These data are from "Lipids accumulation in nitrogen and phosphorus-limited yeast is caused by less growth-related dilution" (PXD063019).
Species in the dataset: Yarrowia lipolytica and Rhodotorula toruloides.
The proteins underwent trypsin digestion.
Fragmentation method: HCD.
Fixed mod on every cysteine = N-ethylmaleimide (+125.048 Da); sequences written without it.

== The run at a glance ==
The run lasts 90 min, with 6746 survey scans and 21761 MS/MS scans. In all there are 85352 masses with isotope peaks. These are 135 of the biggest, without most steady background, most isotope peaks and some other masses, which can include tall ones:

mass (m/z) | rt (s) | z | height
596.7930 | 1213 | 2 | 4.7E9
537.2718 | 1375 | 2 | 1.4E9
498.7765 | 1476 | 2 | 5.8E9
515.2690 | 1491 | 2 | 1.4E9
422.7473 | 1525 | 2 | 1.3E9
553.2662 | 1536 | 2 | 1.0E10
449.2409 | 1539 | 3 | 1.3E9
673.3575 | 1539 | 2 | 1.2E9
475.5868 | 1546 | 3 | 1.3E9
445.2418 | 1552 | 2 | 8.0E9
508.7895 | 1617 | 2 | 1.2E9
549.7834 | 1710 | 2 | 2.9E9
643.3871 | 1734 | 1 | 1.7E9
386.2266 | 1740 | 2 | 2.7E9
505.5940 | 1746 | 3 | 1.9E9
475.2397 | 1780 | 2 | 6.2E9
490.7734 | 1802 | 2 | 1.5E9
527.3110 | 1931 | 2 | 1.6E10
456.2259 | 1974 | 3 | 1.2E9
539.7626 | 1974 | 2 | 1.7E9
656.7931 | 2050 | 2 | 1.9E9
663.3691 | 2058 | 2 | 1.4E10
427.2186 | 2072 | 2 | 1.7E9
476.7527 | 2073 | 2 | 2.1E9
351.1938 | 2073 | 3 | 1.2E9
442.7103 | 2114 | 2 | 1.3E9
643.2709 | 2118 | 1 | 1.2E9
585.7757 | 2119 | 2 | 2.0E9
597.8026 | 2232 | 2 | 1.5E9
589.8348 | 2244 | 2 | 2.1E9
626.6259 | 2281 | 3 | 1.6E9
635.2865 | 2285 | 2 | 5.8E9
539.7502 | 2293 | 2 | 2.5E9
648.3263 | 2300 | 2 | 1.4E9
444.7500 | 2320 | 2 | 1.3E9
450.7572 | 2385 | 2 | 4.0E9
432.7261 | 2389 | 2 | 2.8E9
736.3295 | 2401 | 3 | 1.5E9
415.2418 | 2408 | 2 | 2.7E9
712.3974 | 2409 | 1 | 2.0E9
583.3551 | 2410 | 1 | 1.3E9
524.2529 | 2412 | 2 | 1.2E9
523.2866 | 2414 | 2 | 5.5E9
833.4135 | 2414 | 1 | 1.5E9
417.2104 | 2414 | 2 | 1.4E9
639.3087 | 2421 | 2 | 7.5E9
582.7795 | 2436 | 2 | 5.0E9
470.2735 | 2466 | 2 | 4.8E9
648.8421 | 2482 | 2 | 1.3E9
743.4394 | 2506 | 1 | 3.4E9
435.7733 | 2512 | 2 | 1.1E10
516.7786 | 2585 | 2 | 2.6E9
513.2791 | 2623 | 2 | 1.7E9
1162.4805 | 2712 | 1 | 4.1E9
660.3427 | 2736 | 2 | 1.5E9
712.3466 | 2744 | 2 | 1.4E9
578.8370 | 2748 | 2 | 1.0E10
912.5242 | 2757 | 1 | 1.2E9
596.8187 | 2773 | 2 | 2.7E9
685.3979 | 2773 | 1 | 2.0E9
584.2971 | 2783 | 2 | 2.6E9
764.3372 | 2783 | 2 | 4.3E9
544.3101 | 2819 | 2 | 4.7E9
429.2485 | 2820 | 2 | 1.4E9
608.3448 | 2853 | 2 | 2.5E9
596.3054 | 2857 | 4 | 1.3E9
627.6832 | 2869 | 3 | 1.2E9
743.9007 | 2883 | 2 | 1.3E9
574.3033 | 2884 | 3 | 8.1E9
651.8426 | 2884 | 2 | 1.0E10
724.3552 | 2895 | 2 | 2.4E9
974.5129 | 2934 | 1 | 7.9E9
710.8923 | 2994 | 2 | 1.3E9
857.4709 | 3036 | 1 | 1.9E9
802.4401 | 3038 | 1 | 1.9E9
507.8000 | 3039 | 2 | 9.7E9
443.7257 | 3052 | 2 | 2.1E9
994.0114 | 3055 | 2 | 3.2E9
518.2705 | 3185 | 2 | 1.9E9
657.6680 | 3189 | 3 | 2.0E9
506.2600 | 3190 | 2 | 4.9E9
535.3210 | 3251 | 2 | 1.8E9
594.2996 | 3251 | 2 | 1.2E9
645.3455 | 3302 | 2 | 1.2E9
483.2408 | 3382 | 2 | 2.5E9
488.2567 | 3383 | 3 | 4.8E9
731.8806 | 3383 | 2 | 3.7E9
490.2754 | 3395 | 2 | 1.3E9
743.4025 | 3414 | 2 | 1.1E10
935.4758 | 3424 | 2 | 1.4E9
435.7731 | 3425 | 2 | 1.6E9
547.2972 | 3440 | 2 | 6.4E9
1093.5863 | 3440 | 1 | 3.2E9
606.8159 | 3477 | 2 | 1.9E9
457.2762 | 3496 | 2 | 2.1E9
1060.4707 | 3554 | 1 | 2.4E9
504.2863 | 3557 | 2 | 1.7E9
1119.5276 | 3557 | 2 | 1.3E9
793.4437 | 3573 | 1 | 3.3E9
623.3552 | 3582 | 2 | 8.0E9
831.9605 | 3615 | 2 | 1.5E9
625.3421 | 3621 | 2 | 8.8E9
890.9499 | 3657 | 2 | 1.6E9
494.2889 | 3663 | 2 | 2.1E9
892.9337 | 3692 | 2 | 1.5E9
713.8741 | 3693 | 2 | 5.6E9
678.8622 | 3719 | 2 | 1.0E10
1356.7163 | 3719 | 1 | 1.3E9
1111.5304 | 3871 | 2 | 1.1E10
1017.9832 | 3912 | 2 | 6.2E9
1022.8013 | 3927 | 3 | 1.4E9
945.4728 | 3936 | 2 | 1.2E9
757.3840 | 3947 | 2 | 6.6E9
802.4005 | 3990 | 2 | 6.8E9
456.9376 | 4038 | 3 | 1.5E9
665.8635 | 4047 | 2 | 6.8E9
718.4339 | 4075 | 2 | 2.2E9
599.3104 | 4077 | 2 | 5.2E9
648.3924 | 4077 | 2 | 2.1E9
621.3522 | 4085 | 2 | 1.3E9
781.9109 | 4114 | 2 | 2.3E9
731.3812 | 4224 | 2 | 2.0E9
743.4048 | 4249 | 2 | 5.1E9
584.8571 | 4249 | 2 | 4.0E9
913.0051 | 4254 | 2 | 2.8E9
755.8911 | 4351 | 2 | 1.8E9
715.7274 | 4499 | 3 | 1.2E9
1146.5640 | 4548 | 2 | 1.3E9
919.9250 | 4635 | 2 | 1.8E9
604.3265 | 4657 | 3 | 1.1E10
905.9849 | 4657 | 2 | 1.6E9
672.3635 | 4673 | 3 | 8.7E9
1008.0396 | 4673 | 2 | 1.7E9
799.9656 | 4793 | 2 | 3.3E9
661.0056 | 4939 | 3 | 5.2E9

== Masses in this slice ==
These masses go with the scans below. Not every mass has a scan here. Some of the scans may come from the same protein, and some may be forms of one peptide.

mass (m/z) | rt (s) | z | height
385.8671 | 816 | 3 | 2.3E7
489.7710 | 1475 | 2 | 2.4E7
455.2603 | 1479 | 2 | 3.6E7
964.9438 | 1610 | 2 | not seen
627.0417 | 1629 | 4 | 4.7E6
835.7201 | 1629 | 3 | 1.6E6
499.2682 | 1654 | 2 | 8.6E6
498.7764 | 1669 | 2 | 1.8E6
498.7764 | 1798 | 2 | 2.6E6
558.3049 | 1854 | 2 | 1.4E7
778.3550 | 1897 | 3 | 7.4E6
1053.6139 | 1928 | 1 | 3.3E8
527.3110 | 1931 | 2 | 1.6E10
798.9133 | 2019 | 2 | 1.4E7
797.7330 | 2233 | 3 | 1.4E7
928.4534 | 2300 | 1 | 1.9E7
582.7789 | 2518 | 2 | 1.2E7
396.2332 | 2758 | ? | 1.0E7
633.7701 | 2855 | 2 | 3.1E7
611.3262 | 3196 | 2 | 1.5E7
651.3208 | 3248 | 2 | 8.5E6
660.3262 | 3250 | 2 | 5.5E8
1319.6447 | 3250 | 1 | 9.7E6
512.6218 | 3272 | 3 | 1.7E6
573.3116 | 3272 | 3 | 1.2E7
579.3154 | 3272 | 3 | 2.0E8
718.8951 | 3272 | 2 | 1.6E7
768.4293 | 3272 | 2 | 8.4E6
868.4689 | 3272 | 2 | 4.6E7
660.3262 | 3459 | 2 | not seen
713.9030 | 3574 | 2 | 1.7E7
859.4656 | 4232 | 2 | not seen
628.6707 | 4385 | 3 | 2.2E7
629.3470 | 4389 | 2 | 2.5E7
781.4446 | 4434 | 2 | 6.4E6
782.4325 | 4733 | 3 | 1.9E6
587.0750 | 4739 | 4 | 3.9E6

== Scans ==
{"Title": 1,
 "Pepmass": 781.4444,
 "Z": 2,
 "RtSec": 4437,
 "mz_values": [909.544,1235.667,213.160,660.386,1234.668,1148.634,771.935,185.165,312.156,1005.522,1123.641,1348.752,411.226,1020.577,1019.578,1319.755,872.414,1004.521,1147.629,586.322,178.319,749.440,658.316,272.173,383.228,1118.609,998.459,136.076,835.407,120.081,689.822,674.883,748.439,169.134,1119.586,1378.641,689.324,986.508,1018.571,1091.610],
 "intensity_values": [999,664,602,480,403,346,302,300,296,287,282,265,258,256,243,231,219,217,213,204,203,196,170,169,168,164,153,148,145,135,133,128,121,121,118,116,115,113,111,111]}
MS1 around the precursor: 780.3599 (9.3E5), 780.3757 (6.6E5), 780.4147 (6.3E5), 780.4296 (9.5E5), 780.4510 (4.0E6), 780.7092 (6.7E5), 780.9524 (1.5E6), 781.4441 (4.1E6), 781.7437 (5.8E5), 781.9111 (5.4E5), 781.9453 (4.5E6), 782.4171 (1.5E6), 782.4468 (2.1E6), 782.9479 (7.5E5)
Putative IDs: {"IEPVDVPLLPSSPAK": "strong, 90%"}
Assigned peaks: 312.156 is int. PVD, 411.226 is int. PVDV, 586.322 is y6, 660.386 is y13 2+, 909.544 is y9, 1123.641 is y11, 1319.755 is y13

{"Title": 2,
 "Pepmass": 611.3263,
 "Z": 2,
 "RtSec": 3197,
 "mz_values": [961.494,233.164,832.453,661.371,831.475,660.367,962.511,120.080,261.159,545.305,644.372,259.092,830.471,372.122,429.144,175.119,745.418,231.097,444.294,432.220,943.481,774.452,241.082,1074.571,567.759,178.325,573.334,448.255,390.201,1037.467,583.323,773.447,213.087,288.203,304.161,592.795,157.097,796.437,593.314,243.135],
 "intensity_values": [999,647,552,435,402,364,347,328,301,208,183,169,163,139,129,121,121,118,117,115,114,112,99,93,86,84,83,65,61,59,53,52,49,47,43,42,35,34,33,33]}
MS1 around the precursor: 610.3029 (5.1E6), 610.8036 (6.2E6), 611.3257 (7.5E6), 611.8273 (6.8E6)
Putative IDs: {"FLESTVLQER": "very strong, 99%"}
Assigned peaks: 120.080 is immonium F, 175.119 is y1, 233.164 is a2, 243.135 is int. LE, 261.159 is b2, 304.161 is y2, 390.201 is b3, 432.220 is y3, 545.305 is y4, 644.372 is y5, 745.418 is y6, 832.453 is y7, 943.481 is y8-H2O, 961.494 is y8, 1074.571 is y9
Likely co-fragmented peptide: EEMGLSEGVLR, 2+, precursor 610.30. Ions: 259.092 is b2, 288.203 is y2, 444.294 is y4, 573.334 is y5, 660.367 is y6, 773.447 is y7, 830.471 is y8

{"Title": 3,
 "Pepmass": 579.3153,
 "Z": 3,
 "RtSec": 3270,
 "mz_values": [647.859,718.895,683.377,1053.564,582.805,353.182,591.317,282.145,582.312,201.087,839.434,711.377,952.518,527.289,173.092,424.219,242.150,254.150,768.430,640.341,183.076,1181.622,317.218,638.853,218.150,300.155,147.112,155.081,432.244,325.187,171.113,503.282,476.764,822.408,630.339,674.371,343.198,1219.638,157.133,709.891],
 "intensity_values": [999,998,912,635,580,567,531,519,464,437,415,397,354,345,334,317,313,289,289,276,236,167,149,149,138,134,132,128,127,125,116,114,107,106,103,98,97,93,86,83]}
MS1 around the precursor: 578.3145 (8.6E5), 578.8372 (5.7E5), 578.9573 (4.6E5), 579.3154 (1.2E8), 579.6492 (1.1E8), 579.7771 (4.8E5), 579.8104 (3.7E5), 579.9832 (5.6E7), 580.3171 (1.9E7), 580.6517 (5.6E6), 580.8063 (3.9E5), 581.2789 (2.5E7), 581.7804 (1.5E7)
Putative IDs: {"EAVAALQTLQAHADVAK": "very strong, 99%"}
Assigned peaks: 147.112 is y1, 171.113 is int. AV, 173.092 is a2, 183.076 is b2-H2O, 201.087 is b2, 218.150 is y2, 242.150 is int. LQ, 282.145 is b3-H2O, 300.155 is b3, 317.218 is y3, 325.187 is int. LQT-H2O, 343.198 is int. LQT, 353.182 is b4-H2O, 424.219 is b5-H2O, 432.244 is y4, 476.764 is y9 2+, 503.282 is y5, 527.289 is y10 2+, 582.312 is y11-H2O 2+, 582.805 is y11-NH3 2+, 591.317 is y11 2+, 638.853 is y12-H2O 2+, 640.341 is y6, 647.859 is y12 2+, 674.371 is y13-H2O 2+, 683.377 is b7, 709.891 is y14-H2O 2+, 711.377 is y7, 718.895 is y14 2+, 768.430 is y15 2+, 822.408 is y8-NH3, 839.434 is y8, 952.518 is y9, 1053.564 is y10, 1181.622 is y11

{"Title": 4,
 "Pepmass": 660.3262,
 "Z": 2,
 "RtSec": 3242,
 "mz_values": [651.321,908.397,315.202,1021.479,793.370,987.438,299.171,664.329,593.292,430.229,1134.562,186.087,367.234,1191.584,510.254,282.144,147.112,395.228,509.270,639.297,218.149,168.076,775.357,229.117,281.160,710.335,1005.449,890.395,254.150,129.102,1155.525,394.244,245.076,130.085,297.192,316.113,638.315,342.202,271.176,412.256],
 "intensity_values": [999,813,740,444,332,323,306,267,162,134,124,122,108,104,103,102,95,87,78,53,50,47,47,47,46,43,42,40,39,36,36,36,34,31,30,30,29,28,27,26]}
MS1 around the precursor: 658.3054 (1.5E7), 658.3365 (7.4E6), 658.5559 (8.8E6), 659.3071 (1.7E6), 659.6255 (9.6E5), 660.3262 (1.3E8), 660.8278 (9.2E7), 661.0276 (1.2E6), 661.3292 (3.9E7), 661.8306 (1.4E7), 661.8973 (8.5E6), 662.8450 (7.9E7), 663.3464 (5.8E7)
Putative IDs: {"QGLLDEAYDPAK": "very strong, 99%"}
Assigned peaks: 129.102 is y1-H2O, 130.085 is y1-NH3, 147.112 is y1, 168.076 is b2-H2O, 186.087 is b2, 218.149 is y2, 229.117 is int. LD, 245.076 is int. DE, 271.176 is a3, 281.160 is b3-H2O, 282.144 is b3-NH3, 297.192 is y3-H2O, 299.171 is b3, 315.202 is y3, 316.113 is int. DEA, 342.202 is int. LLD, 394.244 is b4-H2O, 395.228 is b4-NH3, 412.256 is b4, 430.229 is y4, 509.270 is b5-H2O, 510.254 is b5-NH3, 593.292 is y5, 638.315 is b6-H2O, 639.297 is b6-NH3, 651.321 is precursor-H2O 2+, 664.329 is y6, 710.335 is b7-NH3, 775.357 is y7-H2O, 793.370 is y7, 890.395 is y8-H2O, 908.397 is y8, 987.438 is b9-H2O, 1005.449 is b9, 1021.479 is y9, 1134.562 is y10, 1155.525 is b11-H2O, 1191.584 is y11

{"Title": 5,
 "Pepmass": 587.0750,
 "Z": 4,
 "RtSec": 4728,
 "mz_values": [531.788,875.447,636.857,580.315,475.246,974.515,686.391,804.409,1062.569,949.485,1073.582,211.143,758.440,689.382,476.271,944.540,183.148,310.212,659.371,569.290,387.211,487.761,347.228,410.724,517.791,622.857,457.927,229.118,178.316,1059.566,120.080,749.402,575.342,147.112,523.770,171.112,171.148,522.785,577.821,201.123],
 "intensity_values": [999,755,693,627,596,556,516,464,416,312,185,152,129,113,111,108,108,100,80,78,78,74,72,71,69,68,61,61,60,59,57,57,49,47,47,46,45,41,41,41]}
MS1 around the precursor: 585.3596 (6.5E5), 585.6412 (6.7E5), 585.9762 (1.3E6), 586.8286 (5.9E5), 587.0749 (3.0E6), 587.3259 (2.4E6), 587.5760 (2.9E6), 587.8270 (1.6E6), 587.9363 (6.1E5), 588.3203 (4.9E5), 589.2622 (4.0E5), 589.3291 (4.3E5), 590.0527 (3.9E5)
Putative IDs: {"GHRIEGVAEIPLVVADNVESIK": "very strong, 99%"}
Assigned peaks: 147.112 is y1, 171.112 is int. VA, 183.148 is int. IP-CO, 201.123 is int. SI, 211.143 is int. IP, 310.212 is int. PLV, 347.228 is y3, 387.211 is b11 3+, 410.724 is b8 2+, 457.927 is b13 3+, 475.246 is b9 2+, 476.271 is y4, 487.761 is y9 2+, 522.785 is b10-H2O 2+, 531.788 is b10 2+, 575.342 is y5, 580.315 is b11 2+, 636.857 is b12 2+, 686.391 is b13 2+, 689.382 is y6, 749.402 is b7, 804.409 is y7, 875.447 is y8, 949.485 is b9, 974.515 is y9, 1062.569 is b10, 1073.582 is y10
Likely co-fragmented peptide: IDSVVEELLR, 2+, precursor 586.83. Ions: 229.118 is b2, 659.371 is y5, 758.440 is y6, 944.540 is y8, 1059.566 is y9

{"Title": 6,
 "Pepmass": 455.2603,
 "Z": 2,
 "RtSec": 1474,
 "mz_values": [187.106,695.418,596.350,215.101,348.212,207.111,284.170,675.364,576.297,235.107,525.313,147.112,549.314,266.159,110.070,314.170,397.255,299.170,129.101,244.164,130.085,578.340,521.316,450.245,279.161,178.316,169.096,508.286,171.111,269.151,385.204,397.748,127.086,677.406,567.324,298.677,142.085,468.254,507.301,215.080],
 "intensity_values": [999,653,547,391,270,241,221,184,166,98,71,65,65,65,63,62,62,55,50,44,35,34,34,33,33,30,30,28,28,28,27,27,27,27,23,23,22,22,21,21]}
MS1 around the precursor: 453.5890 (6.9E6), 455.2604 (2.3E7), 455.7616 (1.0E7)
Putative IDs: {"DVVAQIHK": "very strong, 99%"}
Assigned peaks: 110.070 is immonium H, 129.101 is y1-H2O, 130.085 is y1-NH3, 147.112 is y1, 171.111 is int. VA, 187.106 is a2, 215.101 is b2, 266.159 is y2-H2O, 284.170 is y2, 298.677 is y5 2+, 299.170 is int. VAQ, 314.170 is b3, 348.212 is y6 2+, 385.204 is b4, 397.255 is y3, 397.748 is y7 2+, 450.245 is int. AQIH, 507.301 is y4-H2O, 508.286 is y4-NH3, 525.313 is y4, 596.350 is y5, 695.418 is y6

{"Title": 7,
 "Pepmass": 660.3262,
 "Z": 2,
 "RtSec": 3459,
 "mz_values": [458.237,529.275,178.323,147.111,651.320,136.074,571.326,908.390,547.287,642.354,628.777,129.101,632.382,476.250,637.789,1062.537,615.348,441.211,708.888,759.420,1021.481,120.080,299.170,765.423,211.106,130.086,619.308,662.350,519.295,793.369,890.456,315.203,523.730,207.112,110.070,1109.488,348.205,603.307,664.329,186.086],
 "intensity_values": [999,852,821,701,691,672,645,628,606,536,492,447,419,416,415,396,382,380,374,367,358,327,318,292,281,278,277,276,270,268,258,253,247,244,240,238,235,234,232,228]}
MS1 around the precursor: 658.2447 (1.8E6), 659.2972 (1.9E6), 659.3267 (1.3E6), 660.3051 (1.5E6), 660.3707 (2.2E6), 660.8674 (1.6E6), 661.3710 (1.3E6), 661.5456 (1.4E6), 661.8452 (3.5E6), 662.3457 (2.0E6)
Same precursor as scan 4, but 4 min later. Shared peaks include scan 4's b2, b3, y1, y3, y6, y7, y8 and y9.
Putative IDs: {"QGLLDEAYDPAK": "very strong, 99%"}
Assigned peaks: 129.101 is y1-H2O, 130.086 is y1-NH3, 136.074 is immonium Y, 147.111 is y1, 186.086 is b2, 299.170 is b3, 315.203 is y3, 651.320 is precursor-H2O 2+, 664.329 is y6, 793.369 is y7, 908.390 is y8, 1021.481 is y9

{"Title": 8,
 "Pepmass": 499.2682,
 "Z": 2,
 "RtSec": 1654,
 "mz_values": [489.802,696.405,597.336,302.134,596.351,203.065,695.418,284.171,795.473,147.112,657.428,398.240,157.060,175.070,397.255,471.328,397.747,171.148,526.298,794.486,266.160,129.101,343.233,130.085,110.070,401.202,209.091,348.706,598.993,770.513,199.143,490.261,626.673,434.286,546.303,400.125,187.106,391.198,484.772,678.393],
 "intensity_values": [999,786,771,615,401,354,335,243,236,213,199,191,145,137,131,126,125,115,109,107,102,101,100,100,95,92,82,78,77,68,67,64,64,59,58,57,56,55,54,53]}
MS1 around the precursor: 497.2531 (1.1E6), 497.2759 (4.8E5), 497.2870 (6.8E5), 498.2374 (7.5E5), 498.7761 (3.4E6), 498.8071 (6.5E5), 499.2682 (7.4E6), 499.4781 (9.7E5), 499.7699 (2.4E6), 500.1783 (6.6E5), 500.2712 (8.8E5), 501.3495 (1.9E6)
Compared with scan 6, the neutral mass is about 88.02 Da heavier. The peaks in common include that scan's y1, y2 and y3.
Putative IDs: {"SDVVAQ[Deamidated]IHK": "very strong, 99%"}
Assigned peaks: 110.070 is immonium H, 129.101 is y1-H2O, 130.085 is y1-NH3, 147.112 is y1, 171.148 is int. VV-CO, 175.070 is a2, 199.143 is int. VV, 203.065 is b2, 266.160 is y2-H2O, 284.171 is y2, 302.134 is b3, 348.706 is y6 2+, 397.255 is y3, 398.240 is y7 2+, 401.202 is b4, 490.261 is precursor-H2O 2+, 526.298 is y4, 597.336 is y5, 696.405 is y6, 795.473 is y7

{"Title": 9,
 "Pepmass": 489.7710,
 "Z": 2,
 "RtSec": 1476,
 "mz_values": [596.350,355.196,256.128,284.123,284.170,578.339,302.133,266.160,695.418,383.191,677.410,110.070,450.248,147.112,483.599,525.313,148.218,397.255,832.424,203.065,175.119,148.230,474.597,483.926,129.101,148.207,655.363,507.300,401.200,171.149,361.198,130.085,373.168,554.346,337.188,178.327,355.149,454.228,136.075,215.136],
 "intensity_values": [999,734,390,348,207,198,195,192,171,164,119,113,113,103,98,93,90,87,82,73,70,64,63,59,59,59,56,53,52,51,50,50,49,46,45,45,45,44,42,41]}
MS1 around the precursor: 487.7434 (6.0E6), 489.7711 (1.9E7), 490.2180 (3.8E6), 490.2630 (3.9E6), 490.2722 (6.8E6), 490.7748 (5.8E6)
Putative IDs: none found

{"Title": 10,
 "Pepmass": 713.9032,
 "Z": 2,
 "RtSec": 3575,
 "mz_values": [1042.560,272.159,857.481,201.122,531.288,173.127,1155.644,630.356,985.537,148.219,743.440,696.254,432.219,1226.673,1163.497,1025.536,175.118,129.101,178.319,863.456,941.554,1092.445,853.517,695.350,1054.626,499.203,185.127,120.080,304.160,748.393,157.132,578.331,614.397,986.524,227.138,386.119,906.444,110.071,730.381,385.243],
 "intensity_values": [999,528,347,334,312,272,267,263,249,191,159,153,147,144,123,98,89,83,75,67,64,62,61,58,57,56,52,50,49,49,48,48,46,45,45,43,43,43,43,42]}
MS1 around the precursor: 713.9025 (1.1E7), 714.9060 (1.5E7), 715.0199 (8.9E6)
Putative IDs: {"SLALGQNLVVQER": "very strong, 99%"}
Assigned peaks: 157.132 is int. LA-CO, 173.127 is a2, 175.118 is y1, 185.127 is int. LA, 201.122 is b2, 272.159 is b3, 304.160 is y2, 385.243 is b4, 432.219 is y3, 531.288 is y4, 578.331 is y10 2+, 630.356 is y5, 743.440 is y6, 857.481 is y7, 985.537 is y8, 1025.536 is y9-NH3, 1042.560 is y9, 1155.644 is y10, 1226.673 is y11

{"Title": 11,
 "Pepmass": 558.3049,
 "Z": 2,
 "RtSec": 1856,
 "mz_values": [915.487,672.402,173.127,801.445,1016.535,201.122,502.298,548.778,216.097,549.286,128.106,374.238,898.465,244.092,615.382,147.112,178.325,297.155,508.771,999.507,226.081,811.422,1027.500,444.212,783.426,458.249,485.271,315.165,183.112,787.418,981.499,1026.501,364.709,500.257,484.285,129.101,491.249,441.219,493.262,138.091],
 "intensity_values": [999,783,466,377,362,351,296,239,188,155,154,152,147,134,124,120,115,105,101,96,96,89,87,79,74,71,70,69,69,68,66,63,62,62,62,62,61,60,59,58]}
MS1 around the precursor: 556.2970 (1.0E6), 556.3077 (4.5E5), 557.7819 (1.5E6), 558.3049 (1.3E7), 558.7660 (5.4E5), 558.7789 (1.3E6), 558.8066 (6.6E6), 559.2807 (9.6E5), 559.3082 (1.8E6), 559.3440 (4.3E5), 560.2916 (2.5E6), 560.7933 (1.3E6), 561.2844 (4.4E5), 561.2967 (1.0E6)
Putative IDs: {"VTNEGIQNLK": "very strong, 99%"}
Assigned peaks: 129.101 is y1-H2O, 147.112 is y1, 173.127 is a2, 183.112 is b2-H2O, 201.122 is b2, 216.097 is int. TN, 226.081 is int. NE-H2O, 244.092 is int. NE, 297.155 is b3-H2O, 315.165 is b3, 374.238 is y3, 444.212 is b4, 458.249 is y8 2+, 484.285 is y4-H2O, 485.271 is y4-NH3, 500.257 is y9-NH3 2+, 502.298 is y4, 508.771 is y9 2+, 615.382 is y5, 672.402 is y6, 801.445 is y7, 898.465 is y8-NH3, 915.487 is y8, 999.507 is y9-NH3, 1016.535 is y9

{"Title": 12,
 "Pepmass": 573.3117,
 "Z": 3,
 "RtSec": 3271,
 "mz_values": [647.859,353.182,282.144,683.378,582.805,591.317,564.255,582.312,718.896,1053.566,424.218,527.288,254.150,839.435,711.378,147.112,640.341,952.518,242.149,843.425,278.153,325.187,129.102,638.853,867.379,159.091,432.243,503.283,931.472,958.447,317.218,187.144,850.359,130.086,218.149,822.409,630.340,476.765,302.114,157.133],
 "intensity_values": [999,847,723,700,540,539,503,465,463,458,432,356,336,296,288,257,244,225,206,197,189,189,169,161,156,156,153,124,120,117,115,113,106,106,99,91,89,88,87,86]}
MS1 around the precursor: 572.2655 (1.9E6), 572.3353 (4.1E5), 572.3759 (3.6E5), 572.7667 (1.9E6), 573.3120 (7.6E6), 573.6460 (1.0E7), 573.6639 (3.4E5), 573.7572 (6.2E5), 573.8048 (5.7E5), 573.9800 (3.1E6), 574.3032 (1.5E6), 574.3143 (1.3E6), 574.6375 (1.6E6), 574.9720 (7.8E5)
Compared with scan 3, this peptide measures about 18.01 Da lighter. The peaks in common include that scan's y8, y9, y9 2+, y10, y10 2+, y11 2+, y12 2+ and y14 2+. Moved by the same mass: scan 3's b3 to 282.144.
Putative IDs: {"[Glu->pyro-Glu]-EAVAALQTLQAHADVAK": "moderate, 75%"}
Assigned peaks: 129.102 is y1-H2O, 130.086 is y1-NH3, 147.112 is y1, 218.149 is y2, 242.149 is int. LQ, 254.150 is a3, 282.144 is b3, 317.218 is y3, 325.187 is a4, 353.182 is b4, 424.218 is b5, 432.243 is y4, 476.765 is y9 2+, 503.283 is y5, 527.288 is y10 2+, 582.312 is y11-H2O 2+, 582.805 is y11-NH3 2+, 591.317 is y11 2+, 638.853 is y12-H2O 2+, 640.341 is y6, 647.859 is y12 2+, 683.378 is y13 2+, 711.378 is y7, 718.896 is y14 2+, 822.409 is y8-NH3, 839.435 is y8, 952.518 is y9, 1053.566 is y10

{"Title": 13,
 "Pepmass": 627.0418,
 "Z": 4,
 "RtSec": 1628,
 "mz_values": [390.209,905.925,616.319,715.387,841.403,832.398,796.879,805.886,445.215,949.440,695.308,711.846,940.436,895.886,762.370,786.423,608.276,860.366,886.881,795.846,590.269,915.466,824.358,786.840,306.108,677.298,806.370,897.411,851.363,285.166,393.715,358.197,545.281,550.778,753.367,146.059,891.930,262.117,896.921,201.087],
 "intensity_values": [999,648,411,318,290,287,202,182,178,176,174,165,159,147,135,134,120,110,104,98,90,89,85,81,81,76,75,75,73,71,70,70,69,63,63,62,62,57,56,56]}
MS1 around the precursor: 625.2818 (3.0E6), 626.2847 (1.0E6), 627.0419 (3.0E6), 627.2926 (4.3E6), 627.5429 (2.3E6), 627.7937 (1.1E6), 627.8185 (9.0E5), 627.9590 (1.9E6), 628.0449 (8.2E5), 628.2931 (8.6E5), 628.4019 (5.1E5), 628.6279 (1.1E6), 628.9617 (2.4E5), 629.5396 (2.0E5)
Putative IDs: {"RQPYAVAENAGHQTSAESW[Dioxidation]GTGR": "strong, 90%"}
Assigned peaks: 201.087 is int. AE, 285.166 is b2, 306.108 is int. SW[Dioxidation], 358.197 is b6 2+, 390.209 is y4, 393.715 is b7 2+, 545.281 is b4, 550.778 is b10 2+, 590.269 is y5-H2O, 608.276 is y5, 616.319 is b5, 677.298 is y6-H2O, 695.308 is y6, 711.846 is b13 2+, 715.387 is b6, 753.367 is b14-H2O 2+, 762.370 is b14 2+, 786.423 is b7, 786.840 is y15-H2O 2+, 795.846 is y15 2+, 796.879 is b15-H2O 2+, 805.886 is b15 2+, 824.358 is y7, 832.398 is b16-H2O 2+, 841.403 is b16 2+, 851.363 is y16-H2O 2+, 860.366 is y16 2+, 886.881 is y17-H2O 2+, 895.886 is y17 2+, 896.921 is b17-H2O 2+, 897.411 is b17-NH3 2+, 905.925 is b17 2+, 915.466 is b8, 940.436 is b18-H2O 2+, 949.440 is b18 2+

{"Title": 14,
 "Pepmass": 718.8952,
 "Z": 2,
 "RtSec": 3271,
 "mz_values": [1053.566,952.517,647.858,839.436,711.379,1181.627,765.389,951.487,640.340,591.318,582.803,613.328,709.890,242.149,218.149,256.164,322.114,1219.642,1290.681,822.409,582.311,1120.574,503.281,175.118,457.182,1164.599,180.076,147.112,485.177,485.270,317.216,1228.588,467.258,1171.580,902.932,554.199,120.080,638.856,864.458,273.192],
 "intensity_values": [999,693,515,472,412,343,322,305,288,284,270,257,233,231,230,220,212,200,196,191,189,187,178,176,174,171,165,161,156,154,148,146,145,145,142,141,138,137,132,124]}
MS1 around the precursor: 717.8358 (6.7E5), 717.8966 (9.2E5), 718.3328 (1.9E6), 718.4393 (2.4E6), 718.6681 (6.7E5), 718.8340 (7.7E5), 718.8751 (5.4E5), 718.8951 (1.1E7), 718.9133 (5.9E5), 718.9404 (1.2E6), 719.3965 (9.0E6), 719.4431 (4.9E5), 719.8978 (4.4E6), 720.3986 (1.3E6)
Compared with scan 3, this peptide measures about 299.15 Da lighter. The two peak together, so the shorter may have broken off the longer in the ion source. Recurring here: that scan's y6, y7, y8, y9, y10, y11, y11 2+ and y12 2+.
Putative IDs: {"AALQTLQAHADVAK": "very strong, 99%"}
Assigned peaks: 147.112 is y1, 218.149 is y2, 242.149 is int. LQ, 256.164 is b3, 317.216 is y3, 467.258 is b5-H2O, 485.270 is b5, 503.281 is y5, 582.311 is y11-H2O 2+, 582.803 is y11-NH3 2+, 591.318 is y11 2+, 638.856 is y12-H2O 2+, 640.340 is y6, 647.858 is y12 2+, 709.890 is precursor-H2O 2+, 711.379 is y7, 822.409 is y8-NH3, 839.436 is y8, 952.517 is y9, 1053.566 is y10, 1120.574 is b11, 1164.599 is y11-NH3, 1181.627 is y11, 1219.642 is b12, 1290.681 is b13

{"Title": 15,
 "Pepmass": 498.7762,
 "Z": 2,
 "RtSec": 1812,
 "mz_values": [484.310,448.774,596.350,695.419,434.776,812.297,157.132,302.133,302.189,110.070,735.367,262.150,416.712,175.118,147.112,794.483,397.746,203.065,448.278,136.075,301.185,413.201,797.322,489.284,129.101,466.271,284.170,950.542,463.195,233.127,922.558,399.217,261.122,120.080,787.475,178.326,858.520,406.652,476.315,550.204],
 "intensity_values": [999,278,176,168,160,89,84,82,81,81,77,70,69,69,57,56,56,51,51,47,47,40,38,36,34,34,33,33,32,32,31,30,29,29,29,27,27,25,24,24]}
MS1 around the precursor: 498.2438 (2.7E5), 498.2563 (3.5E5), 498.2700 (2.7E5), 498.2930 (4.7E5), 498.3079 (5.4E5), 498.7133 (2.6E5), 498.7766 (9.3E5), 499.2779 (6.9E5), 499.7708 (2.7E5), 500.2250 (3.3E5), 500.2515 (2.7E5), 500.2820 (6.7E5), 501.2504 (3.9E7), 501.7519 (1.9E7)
Compared with scan 8, this peptide measures about 0.98 Da lighter. Recurring here: scan 8's b2, b3, y1 and y2. Moved by the same mass, divided by the ion's charge: scan 8's y5 to 596.350, y6 to 695.419, y7 to 794.483, y7 2+ to 397.746.
Putative IDs: {"SDVVAQIHK": "very strong, 99%"}
Assigned peaks: 110.070 is immonium H, 129.101 is y1-H2O, 147.112 is y1, 203.065 is b2, 284.170 is y2, 302.133 is b3, 397.746 is y7 2+, 416.712 is b8-H2O 2+, 596.350 is y5, 695.419 is y6, 794.483 is y7

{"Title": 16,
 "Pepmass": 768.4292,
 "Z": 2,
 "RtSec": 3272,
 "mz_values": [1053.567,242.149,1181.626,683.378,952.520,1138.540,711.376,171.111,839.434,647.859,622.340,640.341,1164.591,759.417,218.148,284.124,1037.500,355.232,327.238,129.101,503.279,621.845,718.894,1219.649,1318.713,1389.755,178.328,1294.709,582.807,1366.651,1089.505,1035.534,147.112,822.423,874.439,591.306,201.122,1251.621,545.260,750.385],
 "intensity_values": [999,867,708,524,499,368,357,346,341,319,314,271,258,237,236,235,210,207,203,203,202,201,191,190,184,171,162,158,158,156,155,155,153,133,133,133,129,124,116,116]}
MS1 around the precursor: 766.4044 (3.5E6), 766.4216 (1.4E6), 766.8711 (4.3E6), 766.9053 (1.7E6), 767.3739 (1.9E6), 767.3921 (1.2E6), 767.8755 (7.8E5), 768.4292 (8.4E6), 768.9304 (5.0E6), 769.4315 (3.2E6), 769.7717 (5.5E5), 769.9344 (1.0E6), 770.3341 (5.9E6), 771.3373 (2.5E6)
Against scan 14, this peptide measures about 99.07 Da heavier. The two peak together, so the shorter may have broken off the longer in the ion source. Shared peaks include that scan's y6, y7, y8, y9, y10, y11, y11 2+ and y12 2+. Shifted by that mass: that scan's b3 to 355.232 (b4 here), b11 to 1219.649 (b12 here), b12 to 1318.713 (b13 here), b13 to 1389.755 (b14 here).
Putative IDs: {"VAALQTLQAHADVAK": "very strong, 99%"}
Assigned peaks: 129.101 is y1-H2O, 147.112 is y1, 171.111 is b2, 201.122 is y2-NH3, 218.148 is y2, 242.149 is b3, 327.238 is a4, 355.232 is b4, 503.279 is y5, 582.807 is y11-NH3 2+, 591.306 is y11 2+, 640.341 is y6, 647.859 is y12 2+, 683.378 is y13 2+, 711.376 is y7, 718.894 is y14 2+, 759.417 is precursor-H2O 2+, 839.434 is y8, 952.520 is y9, 1053.567 is y10, 1164.591 is y11-NH3, 1181.626 is y11, 1219.649 is b12, 1294.709 is y12, 1318.713 is b13, 1389.755 is b14

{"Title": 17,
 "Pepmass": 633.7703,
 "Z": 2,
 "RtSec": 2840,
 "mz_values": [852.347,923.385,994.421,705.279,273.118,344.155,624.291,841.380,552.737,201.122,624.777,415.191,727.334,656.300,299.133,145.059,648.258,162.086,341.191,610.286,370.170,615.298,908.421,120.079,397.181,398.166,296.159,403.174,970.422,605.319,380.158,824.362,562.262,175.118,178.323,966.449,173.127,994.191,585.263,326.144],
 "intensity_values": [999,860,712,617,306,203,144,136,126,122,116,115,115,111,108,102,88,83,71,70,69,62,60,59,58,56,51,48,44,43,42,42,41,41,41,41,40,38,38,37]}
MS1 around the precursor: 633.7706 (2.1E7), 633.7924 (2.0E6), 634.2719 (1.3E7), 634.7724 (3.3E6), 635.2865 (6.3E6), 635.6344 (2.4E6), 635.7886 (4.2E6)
Putative IDs: {"SGQAAFGNMCR": "very strong, 99%"}
Assigned peaks: 120.079 is immonium F, 145.059 is b2, 175.118 is y1, 273.118 is b3, 326.144 is b4-H2O, 344.155 is b4, 397.181 is b5-H2O, 398.166 is b5-NH3, 403.174 is y2, 415.191 is b5, 562.262 is b6, 648.258 is y4, 705.279 is y5, 852.347 is y6, 923.385 is y7, 994.421 is y8

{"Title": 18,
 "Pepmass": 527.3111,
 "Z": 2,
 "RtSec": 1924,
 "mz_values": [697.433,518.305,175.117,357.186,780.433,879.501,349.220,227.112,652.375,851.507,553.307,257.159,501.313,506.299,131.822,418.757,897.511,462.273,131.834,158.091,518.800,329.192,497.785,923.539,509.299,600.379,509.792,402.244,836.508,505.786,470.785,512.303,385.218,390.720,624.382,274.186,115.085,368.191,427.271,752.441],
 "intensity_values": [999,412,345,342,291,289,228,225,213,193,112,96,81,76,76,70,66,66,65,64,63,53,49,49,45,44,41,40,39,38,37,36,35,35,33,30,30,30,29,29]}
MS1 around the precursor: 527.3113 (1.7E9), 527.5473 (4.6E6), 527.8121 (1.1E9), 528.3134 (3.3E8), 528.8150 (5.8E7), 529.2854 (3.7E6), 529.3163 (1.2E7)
Putative IDs: {"[Acetyl]-ASRPVVQVR": "very strong, 99%"}
Assigned peaks: 158.091 is y1-NH3, 175.117 is y1, 257.159 is y2-NH3, 274.186 is y2, 329.192 is a3, 349.220 is y6 2+, 357.186 is b3, 385.218 is y3-NH3, 390.720 is b7 2+, 402.244 is y3, 418.757 is y7-NH3 2+, 427.271 is y7 2+, 462.273 is y8-NH3 2+, 470.785 is y8 2+, 501.313 is y4, 518.305 is precursor-H2O 2+, 518.800 is precursor-NH3 2+, 553.307 is b5, 600.379 is y5, 624.382 is a6, 652.375 is b6, 697.433 is y6, 752.441 is a7, 780.433 is b7, 836.508 is y7-NH3, 851.507 is a8, 879.501 is b8, 923.539 is y8-NH3

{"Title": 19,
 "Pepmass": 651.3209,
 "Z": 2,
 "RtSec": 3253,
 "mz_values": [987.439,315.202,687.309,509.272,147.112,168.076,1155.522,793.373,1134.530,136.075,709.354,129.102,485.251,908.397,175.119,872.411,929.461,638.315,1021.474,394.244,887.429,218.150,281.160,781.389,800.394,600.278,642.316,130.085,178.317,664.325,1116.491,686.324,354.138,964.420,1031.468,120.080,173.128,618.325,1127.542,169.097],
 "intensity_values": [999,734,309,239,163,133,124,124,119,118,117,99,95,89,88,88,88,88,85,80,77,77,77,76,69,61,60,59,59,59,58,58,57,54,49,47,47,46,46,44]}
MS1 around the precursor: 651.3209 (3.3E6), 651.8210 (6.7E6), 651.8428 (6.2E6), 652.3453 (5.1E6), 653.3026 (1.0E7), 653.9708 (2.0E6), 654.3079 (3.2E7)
Putative IDs: no peptide assigned

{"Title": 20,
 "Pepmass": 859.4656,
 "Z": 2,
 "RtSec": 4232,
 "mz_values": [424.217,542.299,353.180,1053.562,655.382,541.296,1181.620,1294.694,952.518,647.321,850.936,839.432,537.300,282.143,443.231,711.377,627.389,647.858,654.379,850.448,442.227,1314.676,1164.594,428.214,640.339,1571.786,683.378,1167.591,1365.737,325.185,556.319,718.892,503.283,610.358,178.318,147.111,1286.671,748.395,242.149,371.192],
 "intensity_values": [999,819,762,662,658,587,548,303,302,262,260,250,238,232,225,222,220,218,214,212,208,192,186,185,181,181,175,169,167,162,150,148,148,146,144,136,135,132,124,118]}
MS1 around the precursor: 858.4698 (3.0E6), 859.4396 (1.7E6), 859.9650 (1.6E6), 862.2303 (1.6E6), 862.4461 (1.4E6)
Compared with scan 3, this peptide measures about 18.01 Da lighter. Recurring here: that scan's y6, y7, y8, y9, y10, y11, y12 2+ and y14 2+. Moved by the same mass: scan 3's b3 to 282.143.
Putative IDs: {"[Glu->pyro-Glu]-EAVAALQTLQAHADVAK": "moderate, 75%"}
Assigned peaks: 147.111 is y1, 242.149 is int. LQ, 282.143 is b3, 325.185 is a4, 353.180 is b4, 424.217 is b5, 503.283 is y5, 537.300 is b6, 640.339 is y6, 647.858 is y12 2+, 683.378 is y13 2+, 711.377 is y7, 718.892 is y14 2+, 748.395 is b8-H2O, 839.432 is y8, 850.448 is precursor-H2O 2+, 952.518 is y9, 1053.562 is y10, 1164.594 is y11-NH3, 1181.620 is y11, 1286.671 is b13, 1294.694 is y12, 1365.737 is y13

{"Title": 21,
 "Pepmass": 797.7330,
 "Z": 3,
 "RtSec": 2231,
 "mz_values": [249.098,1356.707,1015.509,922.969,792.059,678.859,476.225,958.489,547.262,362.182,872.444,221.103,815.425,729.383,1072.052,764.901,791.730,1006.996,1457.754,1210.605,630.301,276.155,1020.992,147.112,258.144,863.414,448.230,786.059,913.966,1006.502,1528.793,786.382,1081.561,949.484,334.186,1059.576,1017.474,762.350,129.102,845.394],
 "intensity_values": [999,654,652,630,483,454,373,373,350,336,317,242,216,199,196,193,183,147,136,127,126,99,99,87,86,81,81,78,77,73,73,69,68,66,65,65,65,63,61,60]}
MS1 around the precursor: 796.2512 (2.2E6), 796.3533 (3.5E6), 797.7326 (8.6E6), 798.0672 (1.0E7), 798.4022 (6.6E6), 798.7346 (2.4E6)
Putative IDs: unidentified

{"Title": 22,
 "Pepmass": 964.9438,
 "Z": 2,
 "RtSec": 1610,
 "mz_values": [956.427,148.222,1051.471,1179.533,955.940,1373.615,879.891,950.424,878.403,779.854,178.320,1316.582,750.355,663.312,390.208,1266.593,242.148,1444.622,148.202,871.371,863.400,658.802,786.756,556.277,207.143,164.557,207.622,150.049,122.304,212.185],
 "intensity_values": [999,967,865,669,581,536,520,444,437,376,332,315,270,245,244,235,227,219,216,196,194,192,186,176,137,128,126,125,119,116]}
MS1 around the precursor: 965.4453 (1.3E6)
Putative IDs: {"AVAENAGHQTSAESWGTGR": "very strong, 99%"}
Assigned peaks: 242.148 is b3, 390.208 is y4, 556.277 is b6, 658.802 is y12 2+, 663.312 is y6, 750.355 is b8, 779.854 is y15 2+, 863.400 is y8, 871.371 is y17-NH3 2+, 878.403 is b9, 879.891 is y17 2+, 950.424 is y9, 955.940 is precursor-H2O 2+, 956.427 is precursor-NH3 2+, 1051.471 is y10, 1179.533 is y11, 1266.593 is b13, 1316.582 is y12, 1373.615 is y13

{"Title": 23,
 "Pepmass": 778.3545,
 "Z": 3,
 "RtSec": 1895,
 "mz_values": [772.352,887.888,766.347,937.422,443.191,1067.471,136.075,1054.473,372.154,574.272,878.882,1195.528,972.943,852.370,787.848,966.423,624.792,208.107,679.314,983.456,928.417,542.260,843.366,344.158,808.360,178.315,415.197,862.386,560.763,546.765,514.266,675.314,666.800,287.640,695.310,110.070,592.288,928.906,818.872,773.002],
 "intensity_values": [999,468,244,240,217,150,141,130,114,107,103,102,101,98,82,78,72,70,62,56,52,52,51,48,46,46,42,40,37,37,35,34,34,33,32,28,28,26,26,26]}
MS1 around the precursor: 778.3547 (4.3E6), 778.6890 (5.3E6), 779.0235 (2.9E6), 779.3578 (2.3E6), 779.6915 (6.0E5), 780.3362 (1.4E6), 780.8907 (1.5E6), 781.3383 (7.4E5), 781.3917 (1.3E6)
Putative IDs: {"QPYAVAENAGHQTSAESW[Oxidation]GTGR": "moderate, 70%"}
Assigned peaks: 110.070 is immonium H, 136.075 is immonium Y, 208.107 is b2-H2O, 287.640 is y5-H2O 2+, 372.154 is b3-NH3, 443.191 is b4-NH3, 542.260 is b5-NH3, 560.763 is b11-H2O 2+, 574.272 is y5-H2O, 592.288 is y5, 624.792 is b12-H2O 2+, 666.800 is y12 2+, 675.314 is b13-H2O 2+, 679.314 is y6, 695.310 is y13 2+, 772.352 is precursor-H2O 3+, 787.848 is y15 2+, 808.360 is y7, 818.872 is b16-H2O 2+, 843.366 is y16-H2O 2+, 852.370 is y16 2+, 862.386 is b17-H2O 2+, 878.882 is y17-H2O 2+, 887.888 is y17 2+, 928.417 is y18-H2O 2+, 928.906 is y18-NH3 2+, 937.422 is y18 2+, 966.423 is y9, 972.943 is y19 2+, 983.456 is b10-H2O, 1054.473 is y20 2+, 1067.471 is y10, 1195.528 is y11

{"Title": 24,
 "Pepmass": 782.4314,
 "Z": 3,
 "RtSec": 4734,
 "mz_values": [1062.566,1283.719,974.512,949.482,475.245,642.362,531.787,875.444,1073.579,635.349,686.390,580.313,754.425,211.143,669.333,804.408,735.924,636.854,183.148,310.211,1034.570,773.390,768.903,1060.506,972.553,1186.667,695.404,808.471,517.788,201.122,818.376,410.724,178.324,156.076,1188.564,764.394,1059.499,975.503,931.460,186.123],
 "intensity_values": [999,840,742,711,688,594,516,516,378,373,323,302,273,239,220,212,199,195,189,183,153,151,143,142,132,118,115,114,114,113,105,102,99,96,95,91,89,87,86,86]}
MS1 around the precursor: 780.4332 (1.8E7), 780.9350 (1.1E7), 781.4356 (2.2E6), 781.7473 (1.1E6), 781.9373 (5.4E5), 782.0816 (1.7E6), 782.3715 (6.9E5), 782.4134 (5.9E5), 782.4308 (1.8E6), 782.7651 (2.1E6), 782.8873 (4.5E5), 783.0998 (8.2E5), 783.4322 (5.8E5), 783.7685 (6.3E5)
Same neutral mass as scan 5, at another charge and at about the same time. The peaks in common include that scan's b10 2+, b11 2+, b12 2+, b13 2+, y7, y8, y9 and y10.
Putative IDs: {"GHRIEGVAEIPLVVADNVESIK": "strong, 90%"}
Assigned peaks: 183.148 is int. IP-CO, 201.122 is int. SI, 211.143 is int. IP, 310.211 is int. PLV, 410.724 is b8 2+, 475.245 is b9 2+, 531.787 is b10 2+, 580.313 is b11 2+, 636.854 is b12 2+, 642.362 is y12 2+, 686.390 is b13 2+, 735.924 is b14 2+, 754.425 is y14-H2O 2+, 804.408 is y7, 875.444 is y8, 949.482 is b9, 974.512 is y9, 1034.570 is a10, 1062.566 is b10, 1073.579 is y10, 1186.667 is y11, 1283.719 is y12

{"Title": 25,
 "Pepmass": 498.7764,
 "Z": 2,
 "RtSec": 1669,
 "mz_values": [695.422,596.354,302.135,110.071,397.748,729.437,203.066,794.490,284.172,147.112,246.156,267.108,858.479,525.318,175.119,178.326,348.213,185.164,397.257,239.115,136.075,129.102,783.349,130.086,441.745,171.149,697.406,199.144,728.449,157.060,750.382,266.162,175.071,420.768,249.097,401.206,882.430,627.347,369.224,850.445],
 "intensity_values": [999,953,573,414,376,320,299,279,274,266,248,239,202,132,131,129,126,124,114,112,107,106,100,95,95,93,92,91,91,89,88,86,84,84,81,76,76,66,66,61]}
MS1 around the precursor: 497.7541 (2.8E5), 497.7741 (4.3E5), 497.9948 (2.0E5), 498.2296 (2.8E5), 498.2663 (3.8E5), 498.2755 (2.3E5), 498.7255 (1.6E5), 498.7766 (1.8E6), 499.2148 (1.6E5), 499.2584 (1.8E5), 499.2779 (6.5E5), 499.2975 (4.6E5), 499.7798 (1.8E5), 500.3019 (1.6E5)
Same precursor as scan 15, but 2 min earlier. Recurring here: scan 15's b2, b3, y1, y2, y5, y6, y7 and y7 2+.
Putative IDs: {"SDVVAQIHK": "very strong, 99%"}
Assigned peaks: 110.071 is immonium H, 129.102 is y1-H2O, 130.086 is y1-NH3, 147.112 is y1, 171.149 is int. VV-CO, 175.071 is a2, 199.144 is int. VV, 203.066 is b2, 266.162 is y2-H2O, 284.172 is y2, 302.135 is b3, 348.213 is y6 2+, 397.257 is y3, 397.748 is y7 2+, 401.206 is b4, 525.318 is y4, 596.354 is y5, 695.422 is y6, 794.490 is y7, 850.445 is b8

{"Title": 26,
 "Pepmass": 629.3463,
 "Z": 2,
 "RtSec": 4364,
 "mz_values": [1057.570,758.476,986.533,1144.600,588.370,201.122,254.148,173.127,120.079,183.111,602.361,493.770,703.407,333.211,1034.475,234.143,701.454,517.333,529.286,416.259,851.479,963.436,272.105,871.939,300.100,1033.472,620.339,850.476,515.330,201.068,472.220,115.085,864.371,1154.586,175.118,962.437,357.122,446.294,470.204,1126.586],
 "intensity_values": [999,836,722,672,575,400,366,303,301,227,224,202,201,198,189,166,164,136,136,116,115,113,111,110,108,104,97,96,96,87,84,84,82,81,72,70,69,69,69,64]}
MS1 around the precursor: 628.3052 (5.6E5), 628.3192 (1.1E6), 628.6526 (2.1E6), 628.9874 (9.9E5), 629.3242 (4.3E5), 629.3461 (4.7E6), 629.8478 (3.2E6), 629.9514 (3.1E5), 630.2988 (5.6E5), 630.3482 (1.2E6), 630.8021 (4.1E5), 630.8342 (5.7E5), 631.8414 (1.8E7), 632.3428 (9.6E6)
Putative IDs: {"LSACGIAAIVSK": "very strong, 99%"}
Assigned peaks: 173.127 is a2, 183.111 is b2-H2O, 201.122 is b2, 234.143 is y2, 254.148 is b3-H2O, 272.105 is int. AC-CO, 300.100 is int. AC, 333.211 is y3, 357.122 is int. ACG, 446.294 is y4, 470.204 is int. ACGI, 493.770 is y9 2+, 517.333 is y5, 529.286 is y10 2+, 588.370 is y6, 620.339 is precursor-H2O 2+, 701.454 is y7, 758.476 is y8, 986.533 is y9, 1057.570 is y10, 1126.586 is y11-H2O, 1144.600 is y11
Likely co-fragmented peptide: AAGYTHFDVAFTSVLQR, 3+, precursor 628.32. Ions: 175.118 is y1, 416.259 is y3, 515.330 is y4, 602.361 is y5, 703.407 is y6, 850.476 is y7, 962.437 is b9, 1033.472 is b10

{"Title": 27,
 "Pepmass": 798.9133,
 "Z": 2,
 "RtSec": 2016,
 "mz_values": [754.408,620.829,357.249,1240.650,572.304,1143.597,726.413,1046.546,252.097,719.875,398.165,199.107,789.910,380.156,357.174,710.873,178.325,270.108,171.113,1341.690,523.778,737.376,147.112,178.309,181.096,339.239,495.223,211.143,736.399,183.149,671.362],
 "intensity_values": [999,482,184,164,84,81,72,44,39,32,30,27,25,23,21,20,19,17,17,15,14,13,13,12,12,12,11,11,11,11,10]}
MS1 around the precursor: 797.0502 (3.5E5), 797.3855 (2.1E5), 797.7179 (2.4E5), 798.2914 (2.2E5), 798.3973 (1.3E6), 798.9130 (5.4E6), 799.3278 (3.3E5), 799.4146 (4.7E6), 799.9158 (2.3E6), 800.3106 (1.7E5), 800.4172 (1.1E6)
Putative IDs: {"ASPTPPPSSAAASTLNK": "strong, 90%"}
Assigned peaks: 147.112 is y1, 357.174 is b4, 523.778 is y11 2+, 572.304 is y12 2+, 620.829 is y13 2+, 671.362 is y14 2+, 710.873 is y15-H2O 2+, 719.875 is y15 2+, 789.910 is precursor-H2O 2+, 1046.546 is y11, 1143.597 is y12, 1240.650 is y13, 1341.690 is y14

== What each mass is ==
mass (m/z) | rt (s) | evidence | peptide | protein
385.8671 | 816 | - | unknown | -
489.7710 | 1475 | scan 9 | unknown | -
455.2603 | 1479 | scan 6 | DVVAQIHK | RHTO0S09e01420g1_1 (A0A061B336)
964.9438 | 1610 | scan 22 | AVAENAGHQTSAESWGTGR | RHTO0S09e01420g1_1 (A0A061B336)
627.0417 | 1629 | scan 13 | RQPYAVAENAGHQTSAESW[Dioxidation]GTGR | RHTO0S09e01420g1_1 (A0A061B336)
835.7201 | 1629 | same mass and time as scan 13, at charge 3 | RQPYAVAENAGHQTSAESW[Dioxidation]GTGR | RHTO0S09e01420g1_1 (A0A061B336)
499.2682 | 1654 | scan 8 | SDVVAQ[Deamidated]IHK | RHTO0S09e01420g1_1 (A0A061B336)
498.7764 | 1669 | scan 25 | SDVVAQIHK | RHTO0S09e01420g1_1 (A0A061B336)
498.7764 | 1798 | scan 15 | SDVVAQIHK | RHTO0S09e01420g1_1 (A0A061B336)
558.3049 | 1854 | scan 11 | VTNEGIQNLK | BY PROTMAP: gi|472583522|gb|EMS21155.1| TGF beta receptor associated protein [Rhodosporidium toruloides NP11] gi|647396884|emb|CDR39543.1| RHTO0S04e06238g1_1 [Rhodosporidium toruloides] (A0A0K3C490)
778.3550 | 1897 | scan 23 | QPYAVAENAGHQTSAESW[Oxidation]GTGR (uncertain) | RHTO0S09e01420g1_1 (A0A061B336), if the peptide is right
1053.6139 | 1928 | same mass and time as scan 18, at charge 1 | [Acetyl]-ASRPVVQVR | RHTO0S09e01420g1_1 (A0A061B336)
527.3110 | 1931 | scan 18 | [Acetyl]-ASRPVVQVR | RHTO0S09e01420g1_1 (A0A061B336)
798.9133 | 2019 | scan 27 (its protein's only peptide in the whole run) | ASPTPPPSSAAASTLNK | non-specific serine/threonine protein kinase (A0A0K3C8I6) (rests on one peptide)
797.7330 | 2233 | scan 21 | unknown | -
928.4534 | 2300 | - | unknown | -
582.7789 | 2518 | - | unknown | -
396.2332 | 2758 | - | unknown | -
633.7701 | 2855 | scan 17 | SGQAAFGNMCR | RHTO0S09e01420g1_1 (A0A061B336)
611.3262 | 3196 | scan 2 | FLESTVLQER | BY PROTMAP: gi|472583522|gb|EMS21155.1| TGF beta receptor associated protein [Rhodosporidium toruloides NP11] gi|647396884|emb|CDR39543.1| RHTO0S04e06238g1_1 [Rhodosporidium toruloides] (A0A0K3C490)
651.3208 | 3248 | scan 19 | unknown | -
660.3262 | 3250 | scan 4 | QGLLDEAYDPAK | Phosphotransferase (A0A0K3C5R0)
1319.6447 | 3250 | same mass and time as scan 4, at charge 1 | QGLLDEAYDPAK | Phosphotransferase (A0A0K3C5R0)
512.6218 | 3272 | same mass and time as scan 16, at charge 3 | VAALQTLQAHADVAK | RHTO0S09e01420g1_1 (A0A061B336)
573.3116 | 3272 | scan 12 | [Glu->pyro-Glu]-EAVAALQTLQAHADVAK (uncertain) | RHTO0S09e01420g1_1 (A0A061B336), if the peptide is right
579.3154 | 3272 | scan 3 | EAVAALQTLQAHADVAK | RHTO0S09e01420g1_1 (A0A061B336)
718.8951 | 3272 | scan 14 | AALQTLQAHADVAK | RHTO0S09e01420g1_1 (A0A061B336)
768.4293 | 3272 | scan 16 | VAALQTLQAHADVAK | RHTO0S09e01420g1_1 (A0A061B336)
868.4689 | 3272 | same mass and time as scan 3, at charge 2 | EAVAALQTLQAHADVAK | RHTO0S09e01420g1_1 (A0A061B336)
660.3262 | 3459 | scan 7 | QGLLDEAYDPAK | Phosphotransferase (A0A0K3C5R0)
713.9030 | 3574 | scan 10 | SLALGQNLVVQER | BY PROTMAP: gi|472583522|gb|EMS21155.1| TGF beta receptor associated protein [Rhodosporidium toruloides NP11] gi|647396884|emb|CDR39543.1| RHTO0S04e06238g1_1 [Rhodosporidium toruloides] (A0A0K3C490)
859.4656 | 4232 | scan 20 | [Glu->pyro-Glu]-EAVAALQTLQAHADVAK (uncertain) | RHTO0S09e01420g1_1 (A0A061B336), if the peptide is right
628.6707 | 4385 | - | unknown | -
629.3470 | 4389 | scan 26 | LSACGIAAIVSK | Phosphotransferase (A0A0K3C5R0)
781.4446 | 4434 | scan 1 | IEPVDVPLLPSSPAK | BY PROTMAP: gi|472583522|gb|EMS21155.1| TGF beta receptor associated protein [Rhodosporidium toruloides NP11] gi|647396884|emb|CDR39543.1| RHTO0S04e06238g1_1 [Rhodosporidium toruloides] (A0A0K3C490)
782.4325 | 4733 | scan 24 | GHRIEGVAEIPLVVADNVESIK | RHTO0S09e01420g1_1 (A0A061B336)
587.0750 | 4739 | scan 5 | GHRIEGVAEIPLVVADNVESIK | RHTO0S09e01420g1_1 (A0A061B336)

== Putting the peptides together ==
- Scans 1, 2, 10 and 11: 4 peptides of BY PROTMAP: gi|472583522|gb|EMS21155.1| TGF beta receptor associated protein [Rhodosporidium toruloides NP11] gi|647396884|emb|CDR39543.1| RHTO0S04e06238g1_1 [Rhodosporidium toruloides] (FGENESH: predicted gene_1.260, A0A0K3C490). These scans cover residues 246-255, 399-413, 793-802 and 1073-1085 of its 1148 residues.
- Scans 3, 5, 6, 8, 13, 14, 15, 16, 17, 18, 22, 24 and 25: 10 peptides of RHTO0S09e01420g1_1 (RHTO0S_09e01420g, A0A061B336). These scans cover residues 2-10, 32-40, 47-69, 85-95, 139-160 and 164-180 of its 373 residues. Scans 12, 20 and 23 may belong here too.
- Scans 4, 7 and 26: 2 peptides of Phosphotransferase (FGENESH: predicted gene_2.69, A0A0K3C5R0). These scans cover residues 434-457 of its 525 residues.